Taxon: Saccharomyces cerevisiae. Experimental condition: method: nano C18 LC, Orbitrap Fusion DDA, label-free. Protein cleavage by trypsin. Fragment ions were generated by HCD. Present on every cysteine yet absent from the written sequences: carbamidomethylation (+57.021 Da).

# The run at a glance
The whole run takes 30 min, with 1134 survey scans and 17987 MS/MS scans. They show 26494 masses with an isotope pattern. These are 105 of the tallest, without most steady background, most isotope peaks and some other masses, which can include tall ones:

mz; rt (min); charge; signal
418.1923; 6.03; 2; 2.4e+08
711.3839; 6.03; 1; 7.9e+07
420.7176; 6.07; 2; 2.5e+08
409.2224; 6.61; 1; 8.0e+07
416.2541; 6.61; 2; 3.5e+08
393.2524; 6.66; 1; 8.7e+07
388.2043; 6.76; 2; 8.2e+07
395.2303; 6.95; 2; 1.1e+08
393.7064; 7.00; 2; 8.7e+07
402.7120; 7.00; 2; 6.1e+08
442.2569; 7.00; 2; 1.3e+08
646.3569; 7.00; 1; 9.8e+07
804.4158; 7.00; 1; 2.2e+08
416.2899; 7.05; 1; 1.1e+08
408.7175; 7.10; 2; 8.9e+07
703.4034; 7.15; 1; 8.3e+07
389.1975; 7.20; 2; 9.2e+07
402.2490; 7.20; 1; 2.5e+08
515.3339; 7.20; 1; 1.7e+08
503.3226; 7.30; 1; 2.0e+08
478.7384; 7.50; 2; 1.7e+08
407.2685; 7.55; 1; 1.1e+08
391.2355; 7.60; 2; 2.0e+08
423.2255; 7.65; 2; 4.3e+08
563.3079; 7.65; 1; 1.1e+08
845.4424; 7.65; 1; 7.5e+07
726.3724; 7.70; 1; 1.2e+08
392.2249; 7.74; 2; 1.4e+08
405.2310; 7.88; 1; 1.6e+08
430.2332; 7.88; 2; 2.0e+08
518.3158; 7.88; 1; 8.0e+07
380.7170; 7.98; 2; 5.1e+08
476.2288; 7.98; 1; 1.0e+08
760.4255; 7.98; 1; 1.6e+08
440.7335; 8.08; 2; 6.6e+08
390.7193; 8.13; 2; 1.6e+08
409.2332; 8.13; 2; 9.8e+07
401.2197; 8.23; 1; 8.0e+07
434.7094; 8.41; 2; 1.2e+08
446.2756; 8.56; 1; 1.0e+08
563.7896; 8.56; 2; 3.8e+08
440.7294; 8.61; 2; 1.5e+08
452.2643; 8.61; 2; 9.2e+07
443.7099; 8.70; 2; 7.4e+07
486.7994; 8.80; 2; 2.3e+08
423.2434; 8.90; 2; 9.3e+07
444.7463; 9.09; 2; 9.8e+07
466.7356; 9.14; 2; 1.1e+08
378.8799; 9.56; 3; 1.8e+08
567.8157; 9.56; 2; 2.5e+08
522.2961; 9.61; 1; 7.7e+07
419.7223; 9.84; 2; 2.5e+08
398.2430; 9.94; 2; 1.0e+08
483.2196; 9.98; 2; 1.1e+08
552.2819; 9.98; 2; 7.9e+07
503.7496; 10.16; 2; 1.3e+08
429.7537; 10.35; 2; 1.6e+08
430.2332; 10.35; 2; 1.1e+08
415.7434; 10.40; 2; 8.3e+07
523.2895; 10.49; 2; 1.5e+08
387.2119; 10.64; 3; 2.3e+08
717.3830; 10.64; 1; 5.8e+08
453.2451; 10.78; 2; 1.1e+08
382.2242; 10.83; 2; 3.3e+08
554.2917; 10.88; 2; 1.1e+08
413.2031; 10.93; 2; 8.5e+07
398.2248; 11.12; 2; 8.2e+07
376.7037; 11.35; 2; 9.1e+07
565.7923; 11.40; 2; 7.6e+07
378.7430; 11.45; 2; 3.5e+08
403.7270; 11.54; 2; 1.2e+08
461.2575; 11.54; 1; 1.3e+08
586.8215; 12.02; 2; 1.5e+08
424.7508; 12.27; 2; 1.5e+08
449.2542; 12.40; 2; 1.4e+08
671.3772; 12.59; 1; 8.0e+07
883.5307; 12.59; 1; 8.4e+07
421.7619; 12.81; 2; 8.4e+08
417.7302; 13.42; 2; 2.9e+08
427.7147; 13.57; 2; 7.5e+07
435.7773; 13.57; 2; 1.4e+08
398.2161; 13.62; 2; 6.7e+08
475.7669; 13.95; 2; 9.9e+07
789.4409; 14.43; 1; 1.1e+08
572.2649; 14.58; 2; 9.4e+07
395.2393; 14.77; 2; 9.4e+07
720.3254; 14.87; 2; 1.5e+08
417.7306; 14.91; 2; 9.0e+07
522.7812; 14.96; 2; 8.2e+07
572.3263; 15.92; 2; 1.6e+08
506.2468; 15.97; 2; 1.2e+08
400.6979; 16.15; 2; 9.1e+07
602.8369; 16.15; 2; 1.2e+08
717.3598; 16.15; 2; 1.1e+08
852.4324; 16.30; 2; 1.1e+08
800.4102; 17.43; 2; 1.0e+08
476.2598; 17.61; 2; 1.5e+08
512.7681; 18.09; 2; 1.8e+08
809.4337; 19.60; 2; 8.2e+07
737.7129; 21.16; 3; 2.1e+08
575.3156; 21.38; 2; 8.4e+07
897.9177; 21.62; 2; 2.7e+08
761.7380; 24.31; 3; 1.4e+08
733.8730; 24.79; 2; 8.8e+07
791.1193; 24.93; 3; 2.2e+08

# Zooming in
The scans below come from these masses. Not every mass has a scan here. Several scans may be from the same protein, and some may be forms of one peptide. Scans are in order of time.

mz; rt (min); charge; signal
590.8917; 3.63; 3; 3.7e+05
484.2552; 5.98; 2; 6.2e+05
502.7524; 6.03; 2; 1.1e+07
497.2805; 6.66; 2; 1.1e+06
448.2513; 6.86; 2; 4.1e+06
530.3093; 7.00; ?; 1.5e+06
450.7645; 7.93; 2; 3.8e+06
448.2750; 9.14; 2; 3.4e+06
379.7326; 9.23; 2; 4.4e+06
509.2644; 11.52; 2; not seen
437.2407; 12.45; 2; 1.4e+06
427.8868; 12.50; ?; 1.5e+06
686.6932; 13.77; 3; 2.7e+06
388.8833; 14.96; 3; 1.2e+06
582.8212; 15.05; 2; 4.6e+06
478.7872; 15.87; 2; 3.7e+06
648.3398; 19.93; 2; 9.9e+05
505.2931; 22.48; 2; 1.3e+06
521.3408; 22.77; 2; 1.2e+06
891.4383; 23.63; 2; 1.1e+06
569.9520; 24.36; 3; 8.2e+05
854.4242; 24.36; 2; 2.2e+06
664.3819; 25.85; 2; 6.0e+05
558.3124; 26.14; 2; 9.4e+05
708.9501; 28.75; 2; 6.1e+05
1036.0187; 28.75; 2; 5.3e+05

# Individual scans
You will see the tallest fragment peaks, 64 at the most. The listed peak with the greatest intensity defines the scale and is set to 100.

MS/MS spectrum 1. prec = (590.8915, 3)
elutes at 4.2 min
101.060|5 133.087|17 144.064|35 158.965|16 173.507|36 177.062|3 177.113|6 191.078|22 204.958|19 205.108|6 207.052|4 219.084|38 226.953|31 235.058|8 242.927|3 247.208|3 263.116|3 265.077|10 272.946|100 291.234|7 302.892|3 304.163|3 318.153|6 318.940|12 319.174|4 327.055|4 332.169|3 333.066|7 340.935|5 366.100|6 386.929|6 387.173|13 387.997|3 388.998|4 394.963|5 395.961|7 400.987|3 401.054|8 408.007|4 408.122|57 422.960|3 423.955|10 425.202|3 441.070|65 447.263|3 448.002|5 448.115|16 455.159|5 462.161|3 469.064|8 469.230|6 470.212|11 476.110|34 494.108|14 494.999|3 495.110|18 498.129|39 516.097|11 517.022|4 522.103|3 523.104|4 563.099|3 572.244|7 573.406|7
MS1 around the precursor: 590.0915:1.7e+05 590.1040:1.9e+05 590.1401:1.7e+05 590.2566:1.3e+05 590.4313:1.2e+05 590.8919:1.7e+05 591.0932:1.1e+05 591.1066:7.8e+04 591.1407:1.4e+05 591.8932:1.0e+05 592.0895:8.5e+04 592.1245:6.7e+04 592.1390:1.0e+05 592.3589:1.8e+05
Proposed peptides: unassigned

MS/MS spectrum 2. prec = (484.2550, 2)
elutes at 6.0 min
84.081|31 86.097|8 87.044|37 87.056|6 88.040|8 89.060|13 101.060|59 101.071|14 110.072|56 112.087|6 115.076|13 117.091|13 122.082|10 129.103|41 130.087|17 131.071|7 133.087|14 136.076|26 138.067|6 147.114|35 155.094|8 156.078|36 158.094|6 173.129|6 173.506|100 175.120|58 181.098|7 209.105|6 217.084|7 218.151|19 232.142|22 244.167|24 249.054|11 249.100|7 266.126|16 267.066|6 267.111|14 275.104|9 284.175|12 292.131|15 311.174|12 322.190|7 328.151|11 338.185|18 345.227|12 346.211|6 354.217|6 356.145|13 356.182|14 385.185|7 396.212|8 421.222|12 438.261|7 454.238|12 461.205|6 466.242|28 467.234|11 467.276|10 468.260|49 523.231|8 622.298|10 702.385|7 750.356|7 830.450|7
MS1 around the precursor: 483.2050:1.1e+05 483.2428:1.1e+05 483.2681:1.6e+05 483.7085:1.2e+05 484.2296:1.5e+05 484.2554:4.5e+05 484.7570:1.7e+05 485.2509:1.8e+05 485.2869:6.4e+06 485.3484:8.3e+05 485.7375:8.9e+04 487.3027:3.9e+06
Proposed peptides:
* HQQEVQAK (99%)
Source protein: Putative glycosyltransferase HOC1 (HOC1, P47124)
Peak assignments:
110.072 Imm-H
129.103 y1-H2O
147.114 y1
84.081 Imm-K-NH3
218.151 y2
130.087 y1-NH3
266.126 b2
101.071 Imm-Q
622.298 b5
523.231 b4
750.356 b6
702.385 y6
830.450 y7
249.100 b2-NH3
346.211 y3

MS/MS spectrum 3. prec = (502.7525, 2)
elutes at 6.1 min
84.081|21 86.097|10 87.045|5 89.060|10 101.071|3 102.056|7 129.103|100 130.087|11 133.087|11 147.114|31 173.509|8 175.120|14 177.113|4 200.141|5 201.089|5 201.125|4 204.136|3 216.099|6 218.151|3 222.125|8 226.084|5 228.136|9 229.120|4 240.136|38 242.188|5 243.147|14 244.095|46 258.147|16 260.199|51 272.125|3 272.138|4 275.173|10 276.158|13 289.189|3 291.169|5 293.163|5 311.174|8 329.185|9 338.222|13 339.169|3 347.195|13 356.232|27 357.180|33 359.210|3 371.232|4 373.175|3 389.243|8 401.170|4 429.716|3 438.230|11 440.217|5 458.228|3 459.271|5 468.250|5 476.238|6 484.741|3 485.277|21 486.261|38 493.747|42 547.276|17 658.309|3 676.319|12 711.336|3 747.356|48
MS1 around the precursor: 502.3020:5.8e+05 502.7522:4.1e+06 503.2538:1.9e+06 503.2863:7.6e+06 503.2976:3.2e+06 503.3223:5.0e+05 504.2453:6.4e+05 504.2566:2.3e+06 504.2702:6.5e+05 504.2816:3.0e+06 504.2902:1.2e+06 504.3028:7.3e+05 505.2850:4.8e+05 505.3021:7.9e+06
Proposed peptides:
* EKAEAEAEK (99%)
Source protein: Large ribosomal subunit protein eL13B (RPL13B, P40212) (or a close relative)
Peak assignments:
129.103 y1-H2O
747.356 y7
493.747 precursor-H2O 2+
240.136 b2-H2O
147.114 y1
84.081 Imm-K-NH3
547.276 y5
258.147 b2
276.158 y2
347.195 y3
676.319 y6
130.087 y1-NH3
438.230 y8 2+
329.185 b3
311.174 b3-H2O
102.056 a1
476.238 y4
440.217 b4-H2O
401.170 internal AEAE
658.309 b6
458.228 b4
711.336 b7-H2O
272.125 internal AEA
429.716 y8-NH3 2+

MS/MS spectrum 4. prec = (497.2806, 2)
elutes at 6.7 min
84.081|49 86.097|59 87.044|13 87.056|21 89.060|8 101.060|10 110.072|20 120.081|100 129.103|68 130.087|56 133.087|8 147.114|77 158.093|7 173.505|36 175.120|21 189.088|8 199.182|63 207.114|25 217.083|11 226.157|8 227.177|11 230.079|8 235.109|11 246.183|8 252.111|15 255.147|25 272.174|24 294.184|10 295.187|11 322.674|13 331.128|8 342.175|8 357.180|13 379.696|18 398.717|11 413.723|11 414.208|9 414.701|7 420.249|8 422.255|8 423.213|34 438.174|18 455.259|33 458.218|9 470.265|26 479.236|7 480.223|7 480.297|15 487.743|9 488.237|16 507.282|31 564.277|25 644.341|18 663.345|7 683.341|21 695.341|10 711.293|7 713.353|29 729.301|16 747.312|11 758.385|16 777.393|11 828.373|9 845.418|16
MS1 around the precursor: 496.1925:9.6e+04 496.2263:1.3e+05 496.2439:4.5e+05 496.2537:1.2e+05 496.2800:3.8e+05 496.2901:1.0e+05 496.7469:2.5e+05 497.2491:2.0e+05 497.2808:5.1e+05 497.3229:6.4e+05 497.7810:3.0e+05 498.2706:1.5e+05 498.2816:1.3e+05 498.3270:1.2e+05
Proposed peptides: unknown

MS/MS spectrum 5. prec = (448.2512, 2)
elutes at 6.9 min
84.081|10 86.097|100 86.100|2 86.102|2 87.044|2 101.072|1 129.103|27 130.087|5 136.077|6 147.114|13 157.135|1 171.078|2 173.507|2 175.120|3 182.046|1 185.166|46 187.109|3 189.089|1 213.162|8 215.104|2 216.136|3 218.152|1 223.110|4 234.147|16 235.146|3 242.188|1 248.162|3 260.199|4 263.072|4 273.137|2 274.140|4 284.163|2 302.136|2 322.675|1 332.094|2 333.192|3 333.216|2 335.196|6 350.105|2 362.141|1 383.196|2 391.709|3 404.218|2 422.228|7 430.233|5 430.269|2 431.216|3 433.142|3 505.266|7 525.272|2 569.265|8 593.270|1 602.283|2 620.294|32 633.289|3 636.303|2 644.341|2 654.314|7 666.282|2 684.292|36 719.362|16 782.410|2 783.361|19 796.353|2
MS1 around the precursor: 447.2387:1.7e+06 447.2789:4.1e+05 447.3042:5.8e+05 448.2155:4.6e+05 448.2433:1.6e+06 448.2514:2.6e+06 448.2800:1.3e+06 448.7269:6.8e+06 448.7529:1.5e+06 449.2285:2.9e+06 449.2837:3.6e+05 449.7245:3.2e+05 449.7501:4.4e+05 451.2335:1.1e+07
Proposed peptides:
* LKEYQSK (98%)
Source protein: Large ribosomal subunit protein eL13B (RPL13B, P40212) (or a close relative)
Peak assignments:
86.097 Imm-L/I
129.103 y1-H2O
234.147 y2
147.114 y1
84.081 Imm-K-NH3
654.314 y5
136.077 Imm-Y
130.087 y1-NH3
216.136 y2-H2O
391.709 y6 2+
782.410 y6
525.272 y4
383.196 y6-NH3 2+
636.303 y5-H2O
644.341 b5-H2O
322.675 b5-H2O 2+
242.188 b2
101.072 Imm-Q

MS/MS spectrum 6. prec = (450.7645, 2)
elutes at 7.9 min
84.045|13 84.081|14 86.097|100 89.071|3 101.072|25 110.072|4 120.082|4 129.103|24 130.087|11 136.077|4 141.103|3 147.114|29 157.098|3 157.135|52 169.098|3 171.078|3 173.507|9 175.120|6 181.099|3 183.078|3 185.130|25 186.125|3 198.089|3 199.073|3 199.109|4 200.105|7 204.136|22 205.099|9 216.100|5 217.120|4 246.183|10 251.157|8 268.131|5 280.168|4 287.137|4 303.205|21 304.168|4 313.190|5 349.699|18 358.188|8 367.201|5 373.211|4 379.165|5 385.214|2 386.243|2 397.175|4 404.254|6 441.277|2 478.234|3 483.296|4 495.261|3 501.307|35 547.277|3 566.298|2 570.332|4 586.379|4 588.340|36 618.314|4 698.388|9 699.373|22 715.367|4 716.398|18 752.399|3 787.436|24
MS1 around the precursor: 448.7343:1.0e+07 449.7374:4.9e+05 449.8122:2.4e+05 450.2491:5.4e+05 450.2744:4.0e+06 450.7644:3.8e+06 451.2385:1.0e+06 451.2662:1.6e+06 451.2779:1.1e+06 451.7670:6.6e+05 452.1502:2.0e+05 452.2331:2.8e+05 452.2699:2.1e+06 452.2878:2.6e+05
Proposed peptides:
* LAQSPTVGK (99%)
Source protein: Bifunctional purine biosynthetic protein ADE5,7 (ADE57, P07244)
Peak assignments:
86.097 Imm-L/I
157.135 a2
588.340 y6
501.307 y5
147.114 y1
101.072 Imm-Q
185.130 b2
787.436 y8
129.103 y1-H2O
699.373 y7-NH3
204.136 y2
303.205 y3
716.398 y7
349.699 y7-H2O 2+
84.081 Imm-K-NH3
84.045 Imm-Q-NH3
130.087 y1-NH3
698.388 y7-H2O
251.157 y5 2+
200.105 internal AQ
404.254 y4
216.100 internal QS
313.190 b3
570.332 y6-H2O
199.109 internal PT
287.137 internal AQS
483.296 y5-H2O
186.125 y2-H2O
198.089 internal QS-H2O
181.099 internal PT-H2O
157.098 internal VG
385.214 y8-H2O 2+
386.243 y4-H2O

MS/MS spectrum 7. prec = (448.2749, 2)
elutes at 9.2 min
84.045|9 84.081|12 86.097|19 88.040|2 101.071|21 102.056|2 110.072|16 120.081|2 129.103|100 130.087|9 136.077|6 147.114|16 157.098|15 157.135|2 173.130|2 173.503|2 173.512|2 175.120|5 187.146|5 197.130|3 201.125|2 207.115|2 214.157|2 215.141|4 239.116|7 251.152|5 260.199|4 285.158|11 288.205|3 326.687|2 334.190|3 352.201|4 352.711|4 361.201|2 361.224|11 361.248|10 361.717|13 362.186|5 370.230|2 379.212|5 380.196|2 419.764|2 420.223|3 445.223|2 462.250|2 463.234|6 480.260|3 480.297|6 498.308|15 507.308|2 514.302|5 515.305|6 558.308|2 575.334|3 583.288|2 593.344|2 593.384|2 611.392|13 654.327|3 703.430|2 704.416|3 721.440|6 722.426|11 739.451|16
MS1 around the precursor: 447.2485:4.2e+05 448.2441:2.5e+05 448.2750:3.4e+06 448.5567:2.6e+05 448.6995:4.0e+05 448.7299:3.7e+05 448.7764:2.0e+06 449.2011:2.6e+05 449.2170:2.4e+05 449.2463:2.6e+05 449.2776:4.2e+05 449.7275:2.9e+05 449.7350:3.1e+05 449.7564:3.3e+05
Proposed peptides:
* GVQIHTLK (99%)
Source protein: Glucose-6-phosphate 1-epimerase (YMR099C, Q03161)
Peak assignments:
129.103 a2
101.071 Imm-Q
86.097 Imm-L/I
110.072 Imm-H
739.451 y6
147.114 y1
498.308 y4
157.098 b2
611.392 y5
361.717 y6-NH3 2+
84.081 Imm-K-NH3
361.224 y6-H2O 2+
285.158 b3
722.426 y6-NH3
361.248 y3
130.087 y1-NH3
84.045 Imm-Q-NH3
239.116 internal HT
721.440 y6-H2O
480.297 y4-H2O
187.146 internal TL-CO
251.152 internal IH
379.212 internal QIH
215.141 internal TL
352.201 internal IHT
260.199 y2
334.190 internal IHT-H2O
197.130 internal TL-H2O
480.260 internal QIHT
370.230 y6 2+
593.384 y5-H2O
419.764 y7 2+

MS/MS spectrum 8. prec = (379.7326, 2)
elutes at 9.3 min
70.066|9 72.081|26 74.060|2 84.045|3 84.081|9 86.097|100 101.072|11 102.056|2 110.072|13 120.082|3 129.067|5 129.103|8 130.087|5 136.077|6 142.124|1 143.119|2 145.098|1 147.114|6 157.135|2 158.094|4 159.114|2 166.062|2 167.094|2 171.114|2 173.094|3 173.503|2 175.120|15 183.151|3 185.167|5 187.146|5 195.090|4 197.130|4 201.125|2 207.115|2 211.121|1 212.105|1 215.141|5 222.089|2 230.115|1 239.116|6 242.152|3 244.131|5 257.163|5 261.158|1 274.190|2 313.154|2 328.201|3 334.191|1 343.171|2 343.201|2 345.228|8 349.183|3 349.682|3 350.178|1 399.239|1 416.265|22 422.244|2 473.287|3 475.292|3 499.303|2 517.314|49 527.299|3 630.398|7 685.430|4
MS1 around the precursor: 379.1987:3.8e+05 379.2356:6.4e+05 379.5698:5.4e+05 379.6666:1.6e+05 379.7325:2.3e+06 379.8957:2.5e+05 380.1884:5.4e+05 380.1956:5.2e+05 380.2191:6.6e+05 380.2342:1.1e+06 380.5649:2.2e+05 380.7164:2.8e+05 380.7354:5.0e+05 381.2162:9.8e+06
Proposed peptides:
* GAITAAVR (99%)
Source protein: Isopentenyl-diphosphate delta-isomerase (IDI1, P15496)
Peak assignments:
86.097 Imm-L/I
517.314 y5
72.081 Imm-V
416.265 y4
175.120 y1
101.072 a2
345.228 y3
630.398 y6
129.067 b2
215.141 internal IT
257.163 y2-NH3
244.131 internal TAA
187.146 internal IT-CO
197.130 internal IT-H2O
158.094 y1-NH3
328.201 y3-NH3
173.094 internal TA
242.152 b3
343.201 b4
74.060 Imm-T
274.190 y2
143.119 internal AV-CO
171.114 internal AV
499.303 y5-H2O
145.098 internal TA-CO
399.239 y4-NH3

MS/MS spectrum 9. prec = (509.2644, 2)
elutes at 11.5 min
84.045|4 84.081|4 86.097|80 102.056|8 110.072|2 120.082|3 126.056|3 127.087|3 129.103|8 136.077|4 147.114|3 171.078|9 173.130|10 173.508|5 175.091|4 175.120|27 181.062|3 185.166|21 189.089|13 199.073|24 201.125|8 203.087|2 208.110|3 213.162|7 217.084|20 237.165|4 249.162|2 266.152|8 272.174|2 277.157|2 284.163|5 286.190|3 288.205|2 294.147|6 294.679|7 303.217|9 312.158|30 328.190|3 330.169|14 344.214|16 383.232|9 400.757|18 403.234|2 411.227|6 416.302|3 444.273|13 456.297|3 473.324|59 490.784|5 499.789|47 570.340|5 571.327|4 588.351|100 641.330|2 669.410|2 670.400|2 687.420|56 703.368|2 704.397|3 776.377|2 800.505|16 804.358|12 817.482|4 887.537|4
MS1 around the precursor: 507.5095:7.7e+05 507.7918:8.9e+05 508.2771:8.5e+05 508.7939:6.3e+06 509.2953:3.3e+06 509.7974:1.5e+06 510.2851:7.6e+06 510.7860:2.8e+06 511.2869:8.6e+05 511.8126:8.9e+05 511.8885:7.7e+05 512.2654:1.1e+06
Proposed peptides:
* QLNCVIDR (85%)
* something unlisted (15%)
Source protein: 26S proteasome regulatory subunit RPN7 (RPN7, Q06103)
Peak assignments:
86.097 Imm-L/I
175.120 y1
84.045 Imm-Q-NH3
403.234 y3
776.377 y6

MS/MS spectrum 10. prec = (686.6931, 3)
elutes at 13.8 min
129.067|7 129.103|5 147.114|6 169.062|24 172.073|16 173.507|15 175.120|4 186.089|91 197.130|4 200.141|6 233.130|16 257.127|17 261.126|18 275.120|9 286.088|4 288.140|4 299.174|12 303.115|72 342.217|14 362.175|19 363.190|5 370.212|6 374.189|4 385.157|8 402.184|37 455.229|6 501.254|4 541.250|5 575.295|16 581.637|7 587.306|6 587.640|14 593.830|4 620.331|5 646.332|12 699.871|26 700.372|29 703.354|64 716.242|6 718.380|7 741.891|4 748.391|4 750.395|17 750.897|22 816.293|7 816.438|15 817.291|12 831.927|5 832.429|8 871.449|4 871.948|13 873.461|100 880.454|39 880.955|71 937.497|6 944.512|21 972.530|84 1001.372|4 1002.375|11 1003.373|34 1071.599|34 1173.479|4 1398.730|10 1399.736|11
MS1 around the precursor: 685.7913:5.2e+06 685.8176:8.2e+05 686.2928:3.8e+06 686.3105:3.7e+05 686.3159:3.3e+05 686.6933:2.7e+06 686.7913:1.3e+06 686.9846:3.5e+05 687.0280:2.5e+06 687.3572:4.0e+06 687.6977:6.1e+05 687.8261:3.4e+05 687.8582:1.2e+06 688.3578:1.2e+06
Proposed peptides:
* GQIPYTPDNKPVQGSISEK (99%)
Source protein: Protein MMF1, mitochondrial (MMF1, P40185)
Peak assignments:
186.089 b2
880.955 y16 2+ 13C
880.454 y16 2+
700.372 y13 2+ 13C
699.871 y13 2+
169.062 b2-NH3
750.897 y14 2+ 13C
944.512 y9
362.175 internal PYT
750.395 y14 2+
871.948 y16-NH3 2+
299.174 b3
1399.736 y13 13C
1398.730 y13
832.429 y15 2+ 13C
455.229 internal PDNK
587.306 y16 3+
147.114 y1
129.103 y1-H2O
363.190 y3
620.331 y6
831.927 y15 2+
871.449 y16-H2O 2+
593.830 y11 2+
748.391 y7

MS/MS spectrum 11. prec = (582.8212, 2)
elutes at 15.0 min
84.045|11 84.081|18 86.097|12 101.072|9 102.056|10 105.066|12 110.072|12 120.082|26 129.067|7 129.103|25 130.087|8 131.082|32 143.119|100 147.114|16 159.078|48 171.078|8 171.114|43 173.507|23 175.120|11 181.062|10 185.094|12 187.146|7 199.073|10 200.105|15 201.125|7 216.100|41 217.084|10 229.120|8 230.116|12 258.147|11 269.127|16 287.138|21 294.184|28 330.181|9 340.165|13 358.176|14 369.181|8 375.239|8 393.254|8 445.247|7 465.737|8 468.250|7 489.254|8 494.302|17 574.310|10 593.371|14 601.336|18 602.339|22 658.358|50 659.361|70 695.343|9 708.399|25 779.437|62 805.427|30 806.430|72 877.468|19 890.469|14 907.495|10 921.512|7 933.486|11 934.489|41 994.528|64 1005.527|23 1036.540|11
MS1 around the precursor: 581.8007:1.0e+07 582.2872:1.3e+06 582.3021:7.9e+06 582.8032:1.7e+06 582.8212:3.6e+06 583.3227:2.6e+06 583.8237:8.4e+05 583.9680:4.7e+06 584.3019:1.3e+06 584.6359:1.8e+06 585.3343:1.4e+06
Proposed peptides:
* KDLLDYAAQK (90%)
Source protein: Argininosuccinate synthase (ARG1, P22768)
Peak assignments:
129.103 y1-H2O
84.081 Imm-K-NH3
147.114 y1
890.469 b8
86.097 Imm-L/I
258.147 y2-NH3
84.045 Imm-Q-NH3
1036.540 y9
574.310 precursor-NH3 2+
101.072 Imm-Q
695.343 y6
130.087 y1-NH3
921.512 y8

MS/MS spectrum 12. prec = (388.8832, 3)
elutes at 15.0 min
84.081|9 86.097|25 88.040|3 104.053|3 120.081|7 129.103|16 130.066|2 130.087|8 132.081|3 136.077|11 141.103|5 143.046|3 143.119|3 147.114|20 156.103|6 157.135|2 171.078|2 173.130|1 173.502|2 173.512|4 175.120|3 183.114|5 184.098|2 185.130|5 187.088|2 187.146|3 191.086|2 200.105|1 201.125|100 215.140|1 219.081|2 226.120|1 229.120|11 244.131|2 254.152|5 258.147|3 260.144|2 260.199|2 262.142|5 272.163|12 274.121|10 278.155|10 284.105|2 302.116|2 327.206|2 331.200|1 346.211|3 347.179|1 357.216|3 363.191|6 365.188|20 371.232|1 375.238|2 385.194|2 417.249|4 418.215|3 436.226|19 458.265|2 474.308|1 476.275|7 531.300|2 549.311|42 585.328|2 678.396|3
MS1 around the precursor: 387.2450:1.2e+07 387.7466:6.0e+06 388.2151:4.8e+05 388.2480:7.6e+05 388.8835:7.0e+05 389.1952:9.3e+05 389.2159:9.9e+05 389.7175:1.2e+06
Proposed peptides:
* KDLLDYAAQK (99%)
Source protein: Argininosuccinate synthase (ARG1, P22768)
Peak assignments:
86.097 Imm-L/I
147.114 y1
129.103 y1-H2O
136.077 Imm-Y
84.081 Imm-K-NH3
130.087 y1-NH3
417.249 y4
88.040 Imm-D
258.147 y2-NH3
346.211 y3
357.216 b3
244.131 b2
585.328 b5
226.120 b2-H2O

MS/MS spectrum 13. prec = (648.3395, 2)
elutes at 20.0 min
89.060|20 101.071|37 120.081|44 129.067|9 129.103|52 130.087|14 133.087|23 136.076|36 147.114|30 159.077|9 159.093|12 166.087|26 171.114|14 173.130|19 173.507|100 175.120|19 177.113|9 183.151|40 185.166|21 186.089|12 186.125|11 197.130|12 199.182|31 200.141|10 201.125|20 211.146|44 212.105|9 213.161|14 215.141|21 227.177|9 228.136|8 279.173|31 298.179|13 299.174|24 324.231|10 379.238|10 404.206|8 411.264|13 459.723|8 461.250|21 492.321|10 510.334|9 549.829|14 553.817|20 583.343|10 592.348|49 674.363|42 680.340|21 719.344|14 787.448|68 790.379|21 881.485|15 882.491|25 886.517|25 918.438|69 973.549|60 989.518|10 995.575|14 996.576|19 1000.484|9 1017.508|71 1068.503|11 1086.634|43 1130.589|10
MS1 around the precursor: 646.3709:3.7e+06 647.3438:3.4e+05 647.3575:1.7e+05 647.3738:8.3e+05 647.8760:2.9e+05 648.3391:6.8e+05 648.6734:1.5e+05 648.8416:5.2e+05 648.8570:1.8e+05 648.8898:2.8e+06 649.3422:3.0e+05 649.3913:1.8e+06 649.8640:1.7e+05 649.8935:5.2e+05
Proposed peptides:
* KFEEQGAQVLF (99%)
Source protein: Peroxiredoxin TSA1 (TSA1, P34760)
Peak assignments:
1017.508 b9
918.438 b8
120.081 Imm-F
101.071 Imm-Q
279.173 y2
166.087 y1
790.379 b7
719.344 b6
1130.589 b10
989.518 a9
1000.484 b9-NH3
459.723 b8 2+

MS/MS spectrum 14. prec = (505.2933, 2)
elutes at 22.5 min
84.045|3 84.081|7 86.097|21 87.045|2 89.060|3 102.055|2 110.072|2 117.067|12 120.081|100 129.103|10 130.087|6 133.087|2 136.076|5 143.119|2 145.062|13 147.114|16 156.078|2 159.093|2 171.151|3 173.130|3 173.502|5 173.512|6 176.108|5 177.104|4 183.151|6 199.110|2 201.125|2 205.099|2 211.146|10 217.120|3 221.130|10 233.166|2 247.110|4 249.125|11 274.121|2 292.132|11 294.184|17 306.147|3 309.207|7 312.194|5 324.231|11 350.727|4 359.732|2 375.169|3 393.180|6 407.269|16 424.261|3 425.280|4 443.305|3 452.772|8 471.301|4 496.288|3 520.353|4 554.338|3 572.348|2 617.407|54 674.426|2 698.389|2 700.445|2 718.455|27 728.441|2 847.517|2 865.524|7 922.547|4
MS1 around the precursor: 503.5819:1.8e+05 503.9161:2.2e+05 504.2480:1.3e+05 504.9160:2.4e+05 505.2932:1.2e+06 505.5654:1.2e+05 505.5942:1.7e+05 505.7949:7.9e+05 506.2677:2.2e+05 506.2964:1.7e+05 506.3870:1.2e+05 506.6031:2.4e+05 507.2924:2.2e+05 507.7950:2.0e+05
Proposed peptides:
* SGFTPILFK (99%)
Source protein: Mitochondrial phosphate carrier protein (MIR1, P23641)
Peak assignments:
120.081 Imm-F
617.407 y5
718.455 y6
86.097 Imm-L/I
294.184 y2
407.269 y3
147.114 y1
145.062 b2
117.067 a2
249.125 internal FT
324.231 internal PIL
292.132 b3
221.130 internal FT-CO
129.103 y1-H2O
211.146 internal PI
452.772 y8-H2O 2+
309.207 y5 2+
865.524 y7
84.081 Imm-K-NH3
130.087 y1-NH3
393.180 b4
183.151 internal PI-CO
312.194 internal TPI
177.104 internal GF-CO
520.353 y4
425.280 internal TPIL
922.547 y8
471.301 internal PILF
350.727 y6-H2O 2+
424.261 y7-H2O 2+
496.288 precursor-H2O 2+
306.147 internal GFT
375.169 b4-H2O
274.121 b3-H2O
700.445 y6-H2O
359.732 y6 2+
847.517 y7-H2O
205.099 internal GF
698.389 b7-H2O
199.110 internal TP

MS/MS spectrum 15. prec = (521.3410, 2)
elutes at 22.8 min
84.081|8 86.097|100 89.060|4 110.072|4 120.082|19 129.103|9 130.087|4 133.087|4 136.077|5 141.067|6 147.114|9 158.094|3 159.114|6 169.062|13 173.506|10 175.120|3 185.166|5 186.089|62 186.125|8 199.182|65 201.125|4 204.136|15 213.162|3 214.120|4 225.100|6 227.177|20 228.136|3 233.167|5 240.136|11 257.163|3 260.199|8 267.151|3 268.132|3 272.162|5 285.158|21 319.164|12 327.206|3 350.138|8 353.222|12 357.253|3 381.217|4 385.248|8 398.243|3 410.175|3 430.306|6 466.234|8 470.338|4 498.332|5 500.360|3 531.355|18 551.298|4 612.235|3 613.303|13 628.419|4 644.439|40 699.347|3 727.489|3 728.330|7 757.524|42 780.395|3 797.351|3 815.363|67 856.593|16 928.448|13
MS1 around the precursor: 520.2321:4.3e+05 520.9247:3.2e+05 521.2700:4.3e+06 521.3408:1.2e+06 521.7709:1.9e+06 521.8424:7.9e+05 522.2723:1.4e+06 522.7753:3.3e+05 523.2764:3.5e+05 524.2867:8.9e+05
Proposed peptides:
* ANVLITGLLK (99%)
Source protein: Uroporphyrinogen-III C-methyltransferase (MET1, P36150)
Peak assignments:
86.097 Imm-L/I
199.182 internal LI-CO
186.089 b2
757.524 y7
644.439 y6
285.158 b3
227.177 internal LI
531.355 y5
856.593 y8
169.062 b2-NH3
129.103 y1-H2O
147.114 y1
186.125 internal NV-CO
84.081 Imm-K-NH3
260.199 y2
385.248 internal LITG
430.306 y4
185.166 internal VL-CO
272.162 internal ITG
214.120 internal NV
130.087 y1-NH3
381.217 b4-NH3
158.094 a2
257.163 a3
268.132 b3-NH3
327.206 internal NVL
213.162 internal VL
398.243 b4

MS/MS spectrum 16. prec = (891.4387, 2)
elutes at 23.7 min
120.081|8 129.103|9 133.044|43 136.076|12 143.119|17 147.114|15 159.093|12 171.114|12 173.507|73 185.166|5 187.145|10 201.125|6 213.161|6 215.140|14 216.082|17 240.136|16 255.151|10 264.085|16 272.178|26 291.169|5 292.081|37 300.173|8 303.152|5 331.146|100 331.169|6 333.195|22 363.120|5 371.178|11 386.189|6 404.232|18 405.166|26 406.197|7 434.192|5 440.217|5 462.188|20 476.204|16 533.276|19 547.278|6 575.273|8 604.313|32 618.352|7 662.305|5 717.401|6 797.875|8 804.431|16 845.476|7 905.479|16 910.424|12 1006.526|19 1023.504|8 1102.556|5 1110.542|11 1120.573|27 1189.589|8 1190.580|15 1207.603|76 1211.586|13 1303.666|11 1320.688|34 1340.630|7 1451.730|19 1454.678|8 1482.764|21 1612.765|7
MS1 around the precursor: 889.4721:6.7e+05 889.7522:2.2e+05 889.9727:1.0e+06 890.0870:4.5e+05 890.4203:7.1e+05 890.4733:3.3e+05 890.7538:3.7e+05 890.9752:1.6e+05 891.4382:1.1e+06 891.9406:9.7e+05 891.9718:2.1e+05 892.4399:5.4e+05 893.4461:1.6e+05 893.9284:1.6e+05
Proposed peptides:
* AVCMLSNTTSIAEAWK (99%)
Source protein: Tubulin alpha-1 chain (TUB1, P09733)
Peak assignments:
331.146 b3
1207.603 y11
133.044 Imm-C(cam)
292.081 internal CM
1320.688 y12
604.313 y5
1120.573 y10
405.166 internal CML
333.195 y2
462.188 b4
533.276 y4
1006.526 y9
1451.730 y13
404.232 y3
143.119 a2
264.085 internal CM-CO
905.479 y8
804.431 y7
147.114 y1
1190.580 y11-NH3
171.114 b2
159.093 Imm-W
1303.666 y12-NH3
129.103 y1-H2O
797.875 y14-NH3 2+
1189.589 y11-H2O
575.273 b5
547.278 a5
201.125 internal LS
717.401 y6
303.152 a3
662.305 b6
1102.556 y10-H2O
434.192 a4

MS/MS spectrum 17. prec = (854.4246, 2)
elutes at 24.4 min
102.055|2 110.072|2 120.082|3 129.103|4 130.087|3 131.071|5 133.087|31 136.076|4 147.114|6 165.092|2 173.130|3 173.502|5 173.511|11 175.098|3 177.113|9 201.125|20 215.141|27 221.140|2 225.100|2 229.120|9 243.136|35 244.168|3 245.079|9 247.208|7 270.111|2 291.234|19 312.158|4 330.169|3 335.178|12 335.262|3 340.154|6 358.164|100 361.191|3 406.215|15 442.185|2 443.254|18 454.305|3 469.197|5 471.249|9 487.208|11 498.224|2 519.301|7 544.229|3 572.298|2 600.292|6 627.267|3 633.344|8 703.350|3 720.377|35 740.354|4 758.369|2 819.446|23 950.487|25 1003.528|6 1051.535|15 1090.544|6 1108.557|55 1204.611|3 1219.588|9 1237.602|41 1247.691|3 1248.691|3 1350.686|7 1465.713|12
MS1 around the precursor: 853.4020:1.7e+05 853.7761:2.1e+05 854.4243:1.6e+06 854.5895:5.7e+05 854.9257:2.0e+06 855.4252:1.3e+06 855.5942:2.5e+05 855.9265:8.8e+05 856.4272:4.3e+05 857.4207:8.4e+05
Proposed peptides:
* IEDIEGTMVSNLAGMK (99%)
Source protein: Glucose-6-phosphate 1-epimerase (YMR099C, Q03161)
Peak assignments:
358.164 b3
1108.557 y11
1237.602 y12
243.136 b2
720.377 y7
215.141 a2
950.487 y9
819.446 y8
201.125 internal DI-CO
443.254 a4
406.215 y4
1051.535 y10
1465.713 y14
335.178 y3
487.208 internal EDIE
471.249 b4
1219.588 y12-H2O
245.079 internal ED
229.120 internal DI
633.344 y6
519.301 y5
1350.686 y13
600.292 b5
1090.544 y11-H2O
147.114 y1
340.154 b3-H2O
740.354 b7-H2O
129.103 y1-H2O
130.087 y1-NH3
703.350 y7-NH3
330.169 a3
102.055 Imm-E
758.369 b7
572.298 a5

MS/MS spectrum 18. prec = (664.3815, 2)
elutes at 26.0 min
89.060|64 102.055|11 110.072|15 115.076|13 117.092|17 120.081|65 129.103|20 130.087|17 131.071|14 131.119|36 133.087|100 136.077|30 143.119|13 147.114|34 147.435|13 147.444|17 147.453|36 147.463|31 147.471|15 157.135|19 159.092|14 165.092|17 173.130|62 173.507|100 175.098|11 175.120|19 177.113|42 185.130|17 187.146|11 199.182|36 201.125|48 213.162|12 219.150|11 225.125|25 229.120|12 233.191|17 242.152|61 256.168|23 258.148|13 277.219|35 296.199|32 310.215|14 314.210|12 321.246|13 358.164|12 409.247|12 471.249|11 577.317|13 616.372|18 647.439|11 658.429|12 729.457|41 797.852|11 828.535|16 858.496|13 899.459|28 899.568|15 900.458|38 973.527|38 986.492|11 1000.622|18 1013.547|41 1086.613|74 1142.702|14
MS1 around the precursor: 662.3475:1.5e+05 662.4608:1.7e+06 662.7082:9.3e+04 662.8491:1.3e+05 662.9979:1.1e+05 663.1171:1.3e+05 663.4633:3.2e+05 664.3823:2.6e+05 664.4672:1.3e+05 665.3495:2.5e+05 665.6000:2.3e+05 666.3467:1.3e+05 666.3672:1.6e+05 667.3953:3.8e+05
Proposed peptides:
* LQIDELLEQVK (99%)
Source protein: U3 small nucleolar RNA-associated protein 22 (UTP22, P53254)
Peak assignments:
1086.613 y9
242.152 b2
729.457 y6
973.527 y8
147.114 y1
225.125 b2-NH3
129.103 y1-H2O
616.372 y5
130.087 y1-NH3
858.496 y7
102.055 Imm-E

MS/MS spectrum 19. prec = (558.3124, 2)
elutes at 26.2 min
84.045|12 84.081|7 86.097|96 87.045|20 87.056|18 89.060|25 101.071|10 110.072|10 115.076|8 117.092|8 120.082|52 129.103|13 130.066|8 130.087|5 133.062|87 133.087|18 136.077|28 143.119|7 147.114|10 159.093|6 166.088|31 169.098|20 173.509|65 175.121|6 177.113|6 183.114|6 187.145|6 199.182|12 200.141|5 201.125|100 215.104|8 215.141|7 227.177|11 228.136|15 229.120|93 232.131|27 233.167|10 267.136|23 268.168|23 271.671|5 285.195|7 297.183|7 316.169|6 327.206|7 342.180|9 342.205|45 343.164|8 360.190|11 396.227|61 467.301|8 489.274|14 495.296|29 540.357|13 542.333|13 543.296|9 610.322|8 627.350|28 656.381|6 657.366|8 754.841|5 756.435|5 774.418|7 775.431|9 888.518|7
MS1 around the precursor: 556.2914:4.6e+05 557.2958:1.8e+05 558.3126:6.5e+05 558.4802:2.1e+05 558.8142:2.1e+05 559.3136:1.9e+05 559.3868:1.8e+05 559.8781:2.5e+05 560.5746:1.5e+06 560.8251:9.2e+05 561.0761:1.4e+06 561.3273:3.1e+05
Proposed peptides:
* DILFPAVQVN (99%)
Source protein: Argininosuccinate synthase (ARG1, P22768)
Peak assignments:
201.125 a2
86.097 Imm-L/I
229.120 b2
133.062 y1
396.227 internal PAVQ
120.082 Imm-F
342.205 b3
495.296 internal PAVQV
627.350 y6
232.131 y2
268.168 internal PAV
169.098 internal PA
87.056 Imm-N
228.136 internal VQ
489.274 b4
199.182 internal IL-CO
84.045 Imm-Q-NH3
360.190 y3
227.177 internal IL
101.071 Imm-Q
342.180 y3-H2O
343.164 y3-NH3
610.322 y6-NH3
215.104 y2-NH3
657.366 b6
774.418 y7
327.206 internal VQV
316.169 internal FPA
756.435 b7
200.141 internal VQ-CO

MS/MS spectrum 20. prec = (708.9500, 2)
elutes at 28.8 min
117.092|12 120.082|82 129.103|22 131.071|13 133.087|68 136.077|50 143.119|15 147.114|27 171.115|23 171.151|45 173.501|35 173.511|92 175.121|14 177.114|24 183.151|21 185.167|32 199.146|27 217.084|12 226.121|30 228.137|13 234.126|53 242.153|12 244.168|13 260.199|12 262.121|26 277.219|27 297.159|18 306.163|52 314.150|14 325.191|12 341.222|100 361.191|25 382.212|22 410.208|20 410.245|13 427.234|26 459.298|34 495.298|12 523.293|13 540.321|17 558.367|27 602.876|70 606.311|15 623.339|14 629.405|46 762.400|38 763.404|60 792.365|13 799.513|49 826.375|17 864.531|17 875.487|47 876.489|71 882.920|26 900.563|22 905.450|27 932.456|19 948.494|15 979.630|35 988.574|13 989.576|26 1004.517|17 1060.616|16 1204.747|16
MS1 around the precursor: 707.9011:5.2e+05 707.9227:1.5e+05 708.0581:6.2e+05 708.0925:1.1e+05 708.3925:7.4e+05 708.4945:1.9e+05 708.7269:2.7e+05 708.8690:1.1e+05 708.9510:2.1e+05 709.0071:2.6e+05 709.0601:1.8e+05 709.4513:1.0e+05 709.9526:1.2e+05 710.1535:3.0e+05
Proposed peptides:
* LVPQAILDLIPPK (90%)
Source protein: Uroporphyrinogen-III C-methyltransferase (MET1, P36150)
Peak assignments:
341.222 y3
602.876 y11 2+
979.630 y9
185.167 a2
147.114 y1
129.103 y1-H2O
1204.747 y11
244.168 y2

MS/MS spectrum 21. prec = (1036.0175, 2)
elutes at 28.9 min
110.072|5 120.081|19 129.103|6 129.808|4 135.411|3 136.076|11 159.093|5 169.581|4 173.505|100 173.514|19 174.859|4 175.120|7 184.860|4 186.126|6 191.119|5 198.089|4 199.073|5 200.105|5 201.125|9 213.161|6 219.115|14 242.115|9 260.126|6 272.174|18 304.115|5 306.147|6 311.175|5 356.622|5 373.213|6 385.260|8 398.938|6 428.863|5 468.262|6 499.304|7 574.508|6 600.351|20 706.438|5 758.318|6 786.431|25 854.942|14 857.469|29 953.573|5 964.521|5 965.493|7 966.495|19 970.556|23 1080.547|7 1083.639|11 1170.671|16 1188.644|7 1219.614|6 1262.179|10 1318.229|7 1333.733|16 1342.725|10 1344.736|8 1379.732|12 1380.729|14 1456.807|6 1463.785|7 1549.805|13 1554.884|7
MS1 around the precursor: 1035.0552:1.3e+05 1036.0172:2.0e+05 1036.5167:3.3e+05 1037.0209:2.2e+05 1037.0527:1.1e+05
Proposed peptides:
* FASTDSEYSLLAWTNIPR (75%)
* FASTDSEYSLLAWTNLPR (20%)
Source protein: Peroxiredoxin TSA1 (TSA1, P34760) (or a close relative)
Peak assignments under the best match:
857.469 y7
786.431 y6
970.556 y8
600.351 y5
120.081 Imm-F
272.174 y2
1170.671 y10
1333.733 y11
219.115 b2
1549.805 y13
1083.639 y9
136.076 Imm-Y
242.115 internal AST-H2O
385.260 y3
499.304 y4
175.120 y1
306.147 b3
260.126 internal AST
304.115 internal STD
191.119 a2
159.093 Imm-W

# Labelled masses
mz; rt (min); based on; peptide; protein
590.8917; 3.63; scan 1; no label; -
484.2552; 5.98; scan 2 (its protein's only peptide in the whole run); HQQEVQAK; HOC1 (rests on one peptide)
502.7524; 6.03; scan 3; EKAEAEAEK; RPL13B (or a close relative)
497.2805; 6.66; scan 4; no label; -
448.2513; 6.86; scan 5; LKEYQSK; RPL13B (or a close relative)
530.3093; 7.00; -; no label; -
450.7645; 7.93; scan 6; LAQSPTVGK; ADE57
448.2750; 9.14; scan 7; GVQIHTLK; YMR099C
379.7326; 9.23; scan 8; GAITAAVR; IDI1
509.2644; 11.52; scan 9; QLNCVIDR; RPN7
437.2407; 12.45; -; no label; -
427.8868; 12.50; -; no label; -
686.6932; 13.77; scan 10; GQIPYTPDNKPVQGSISEK; MMF1
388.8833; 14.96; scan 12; KDLLDYAAQK; ARG1
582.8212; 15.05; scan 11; KDLLDYAAQK; ARG1
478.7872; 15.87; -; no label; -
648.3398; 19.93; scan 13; KFEEQGAQVLF; TSA1
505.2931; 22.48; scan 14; SGFTPILFK; MIR1
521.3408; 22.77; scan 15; ANVLITGLLK; MET1
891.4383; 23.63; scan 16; AVCMLSNTTSIAEAWK; TUB1
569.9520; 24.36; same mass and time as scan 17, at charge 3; IEDIEGTMVSNLAGMK; YMR099C
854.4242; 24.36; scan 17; IEDIEGTMVSNLAGMK; YMR099C
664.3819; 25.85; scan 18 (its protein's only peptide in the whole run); LQIDELLEQVK; UTP22 (rests on one peptide)
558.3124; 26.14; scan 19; DILFPAVQVN; ARG1
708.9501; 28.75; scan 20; LVPQAILDLIPPK; MET1
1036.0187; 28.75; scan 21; FASTDSEYSLLAWTNIPR (I or L uncertain); TSA1 (or a close relative)

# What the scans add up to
- Scans 3 and 5: 2 peptides of Large ribosomal subunit protein eL13B (RPL13B, P40212). These scans cover residues 116-122 and 189-197 of its 199 residues. Each could also come from a close relative.
- Scans 7 and 17: 2 peptides of Glucose-6-phosphate 1-epimerase (YMR099C, Q03161). These scans cover residues 164-179 and 221-228 of its 297 residues.
- Scans 11, 12 and 19: 2 peptides of Argininosuccinate synthase (ARG1, P22768). These scans cover residues 70-79 and 157-166 of its 420 residues.
- Scans 13 and 21: 2 peptides of Peroxiredoxin TSA1 (TSA1, P34760). These scans cover residues 61-88 of its 196 residues. 1 of the peptides could also come from a close relative.
- Scans 15 and 20: 2 peptides of Uroporphyrinogen-III C-methyltransferase (MET1, P36150). These scans cover residues 360-372 and 496-505 of its 593 residues.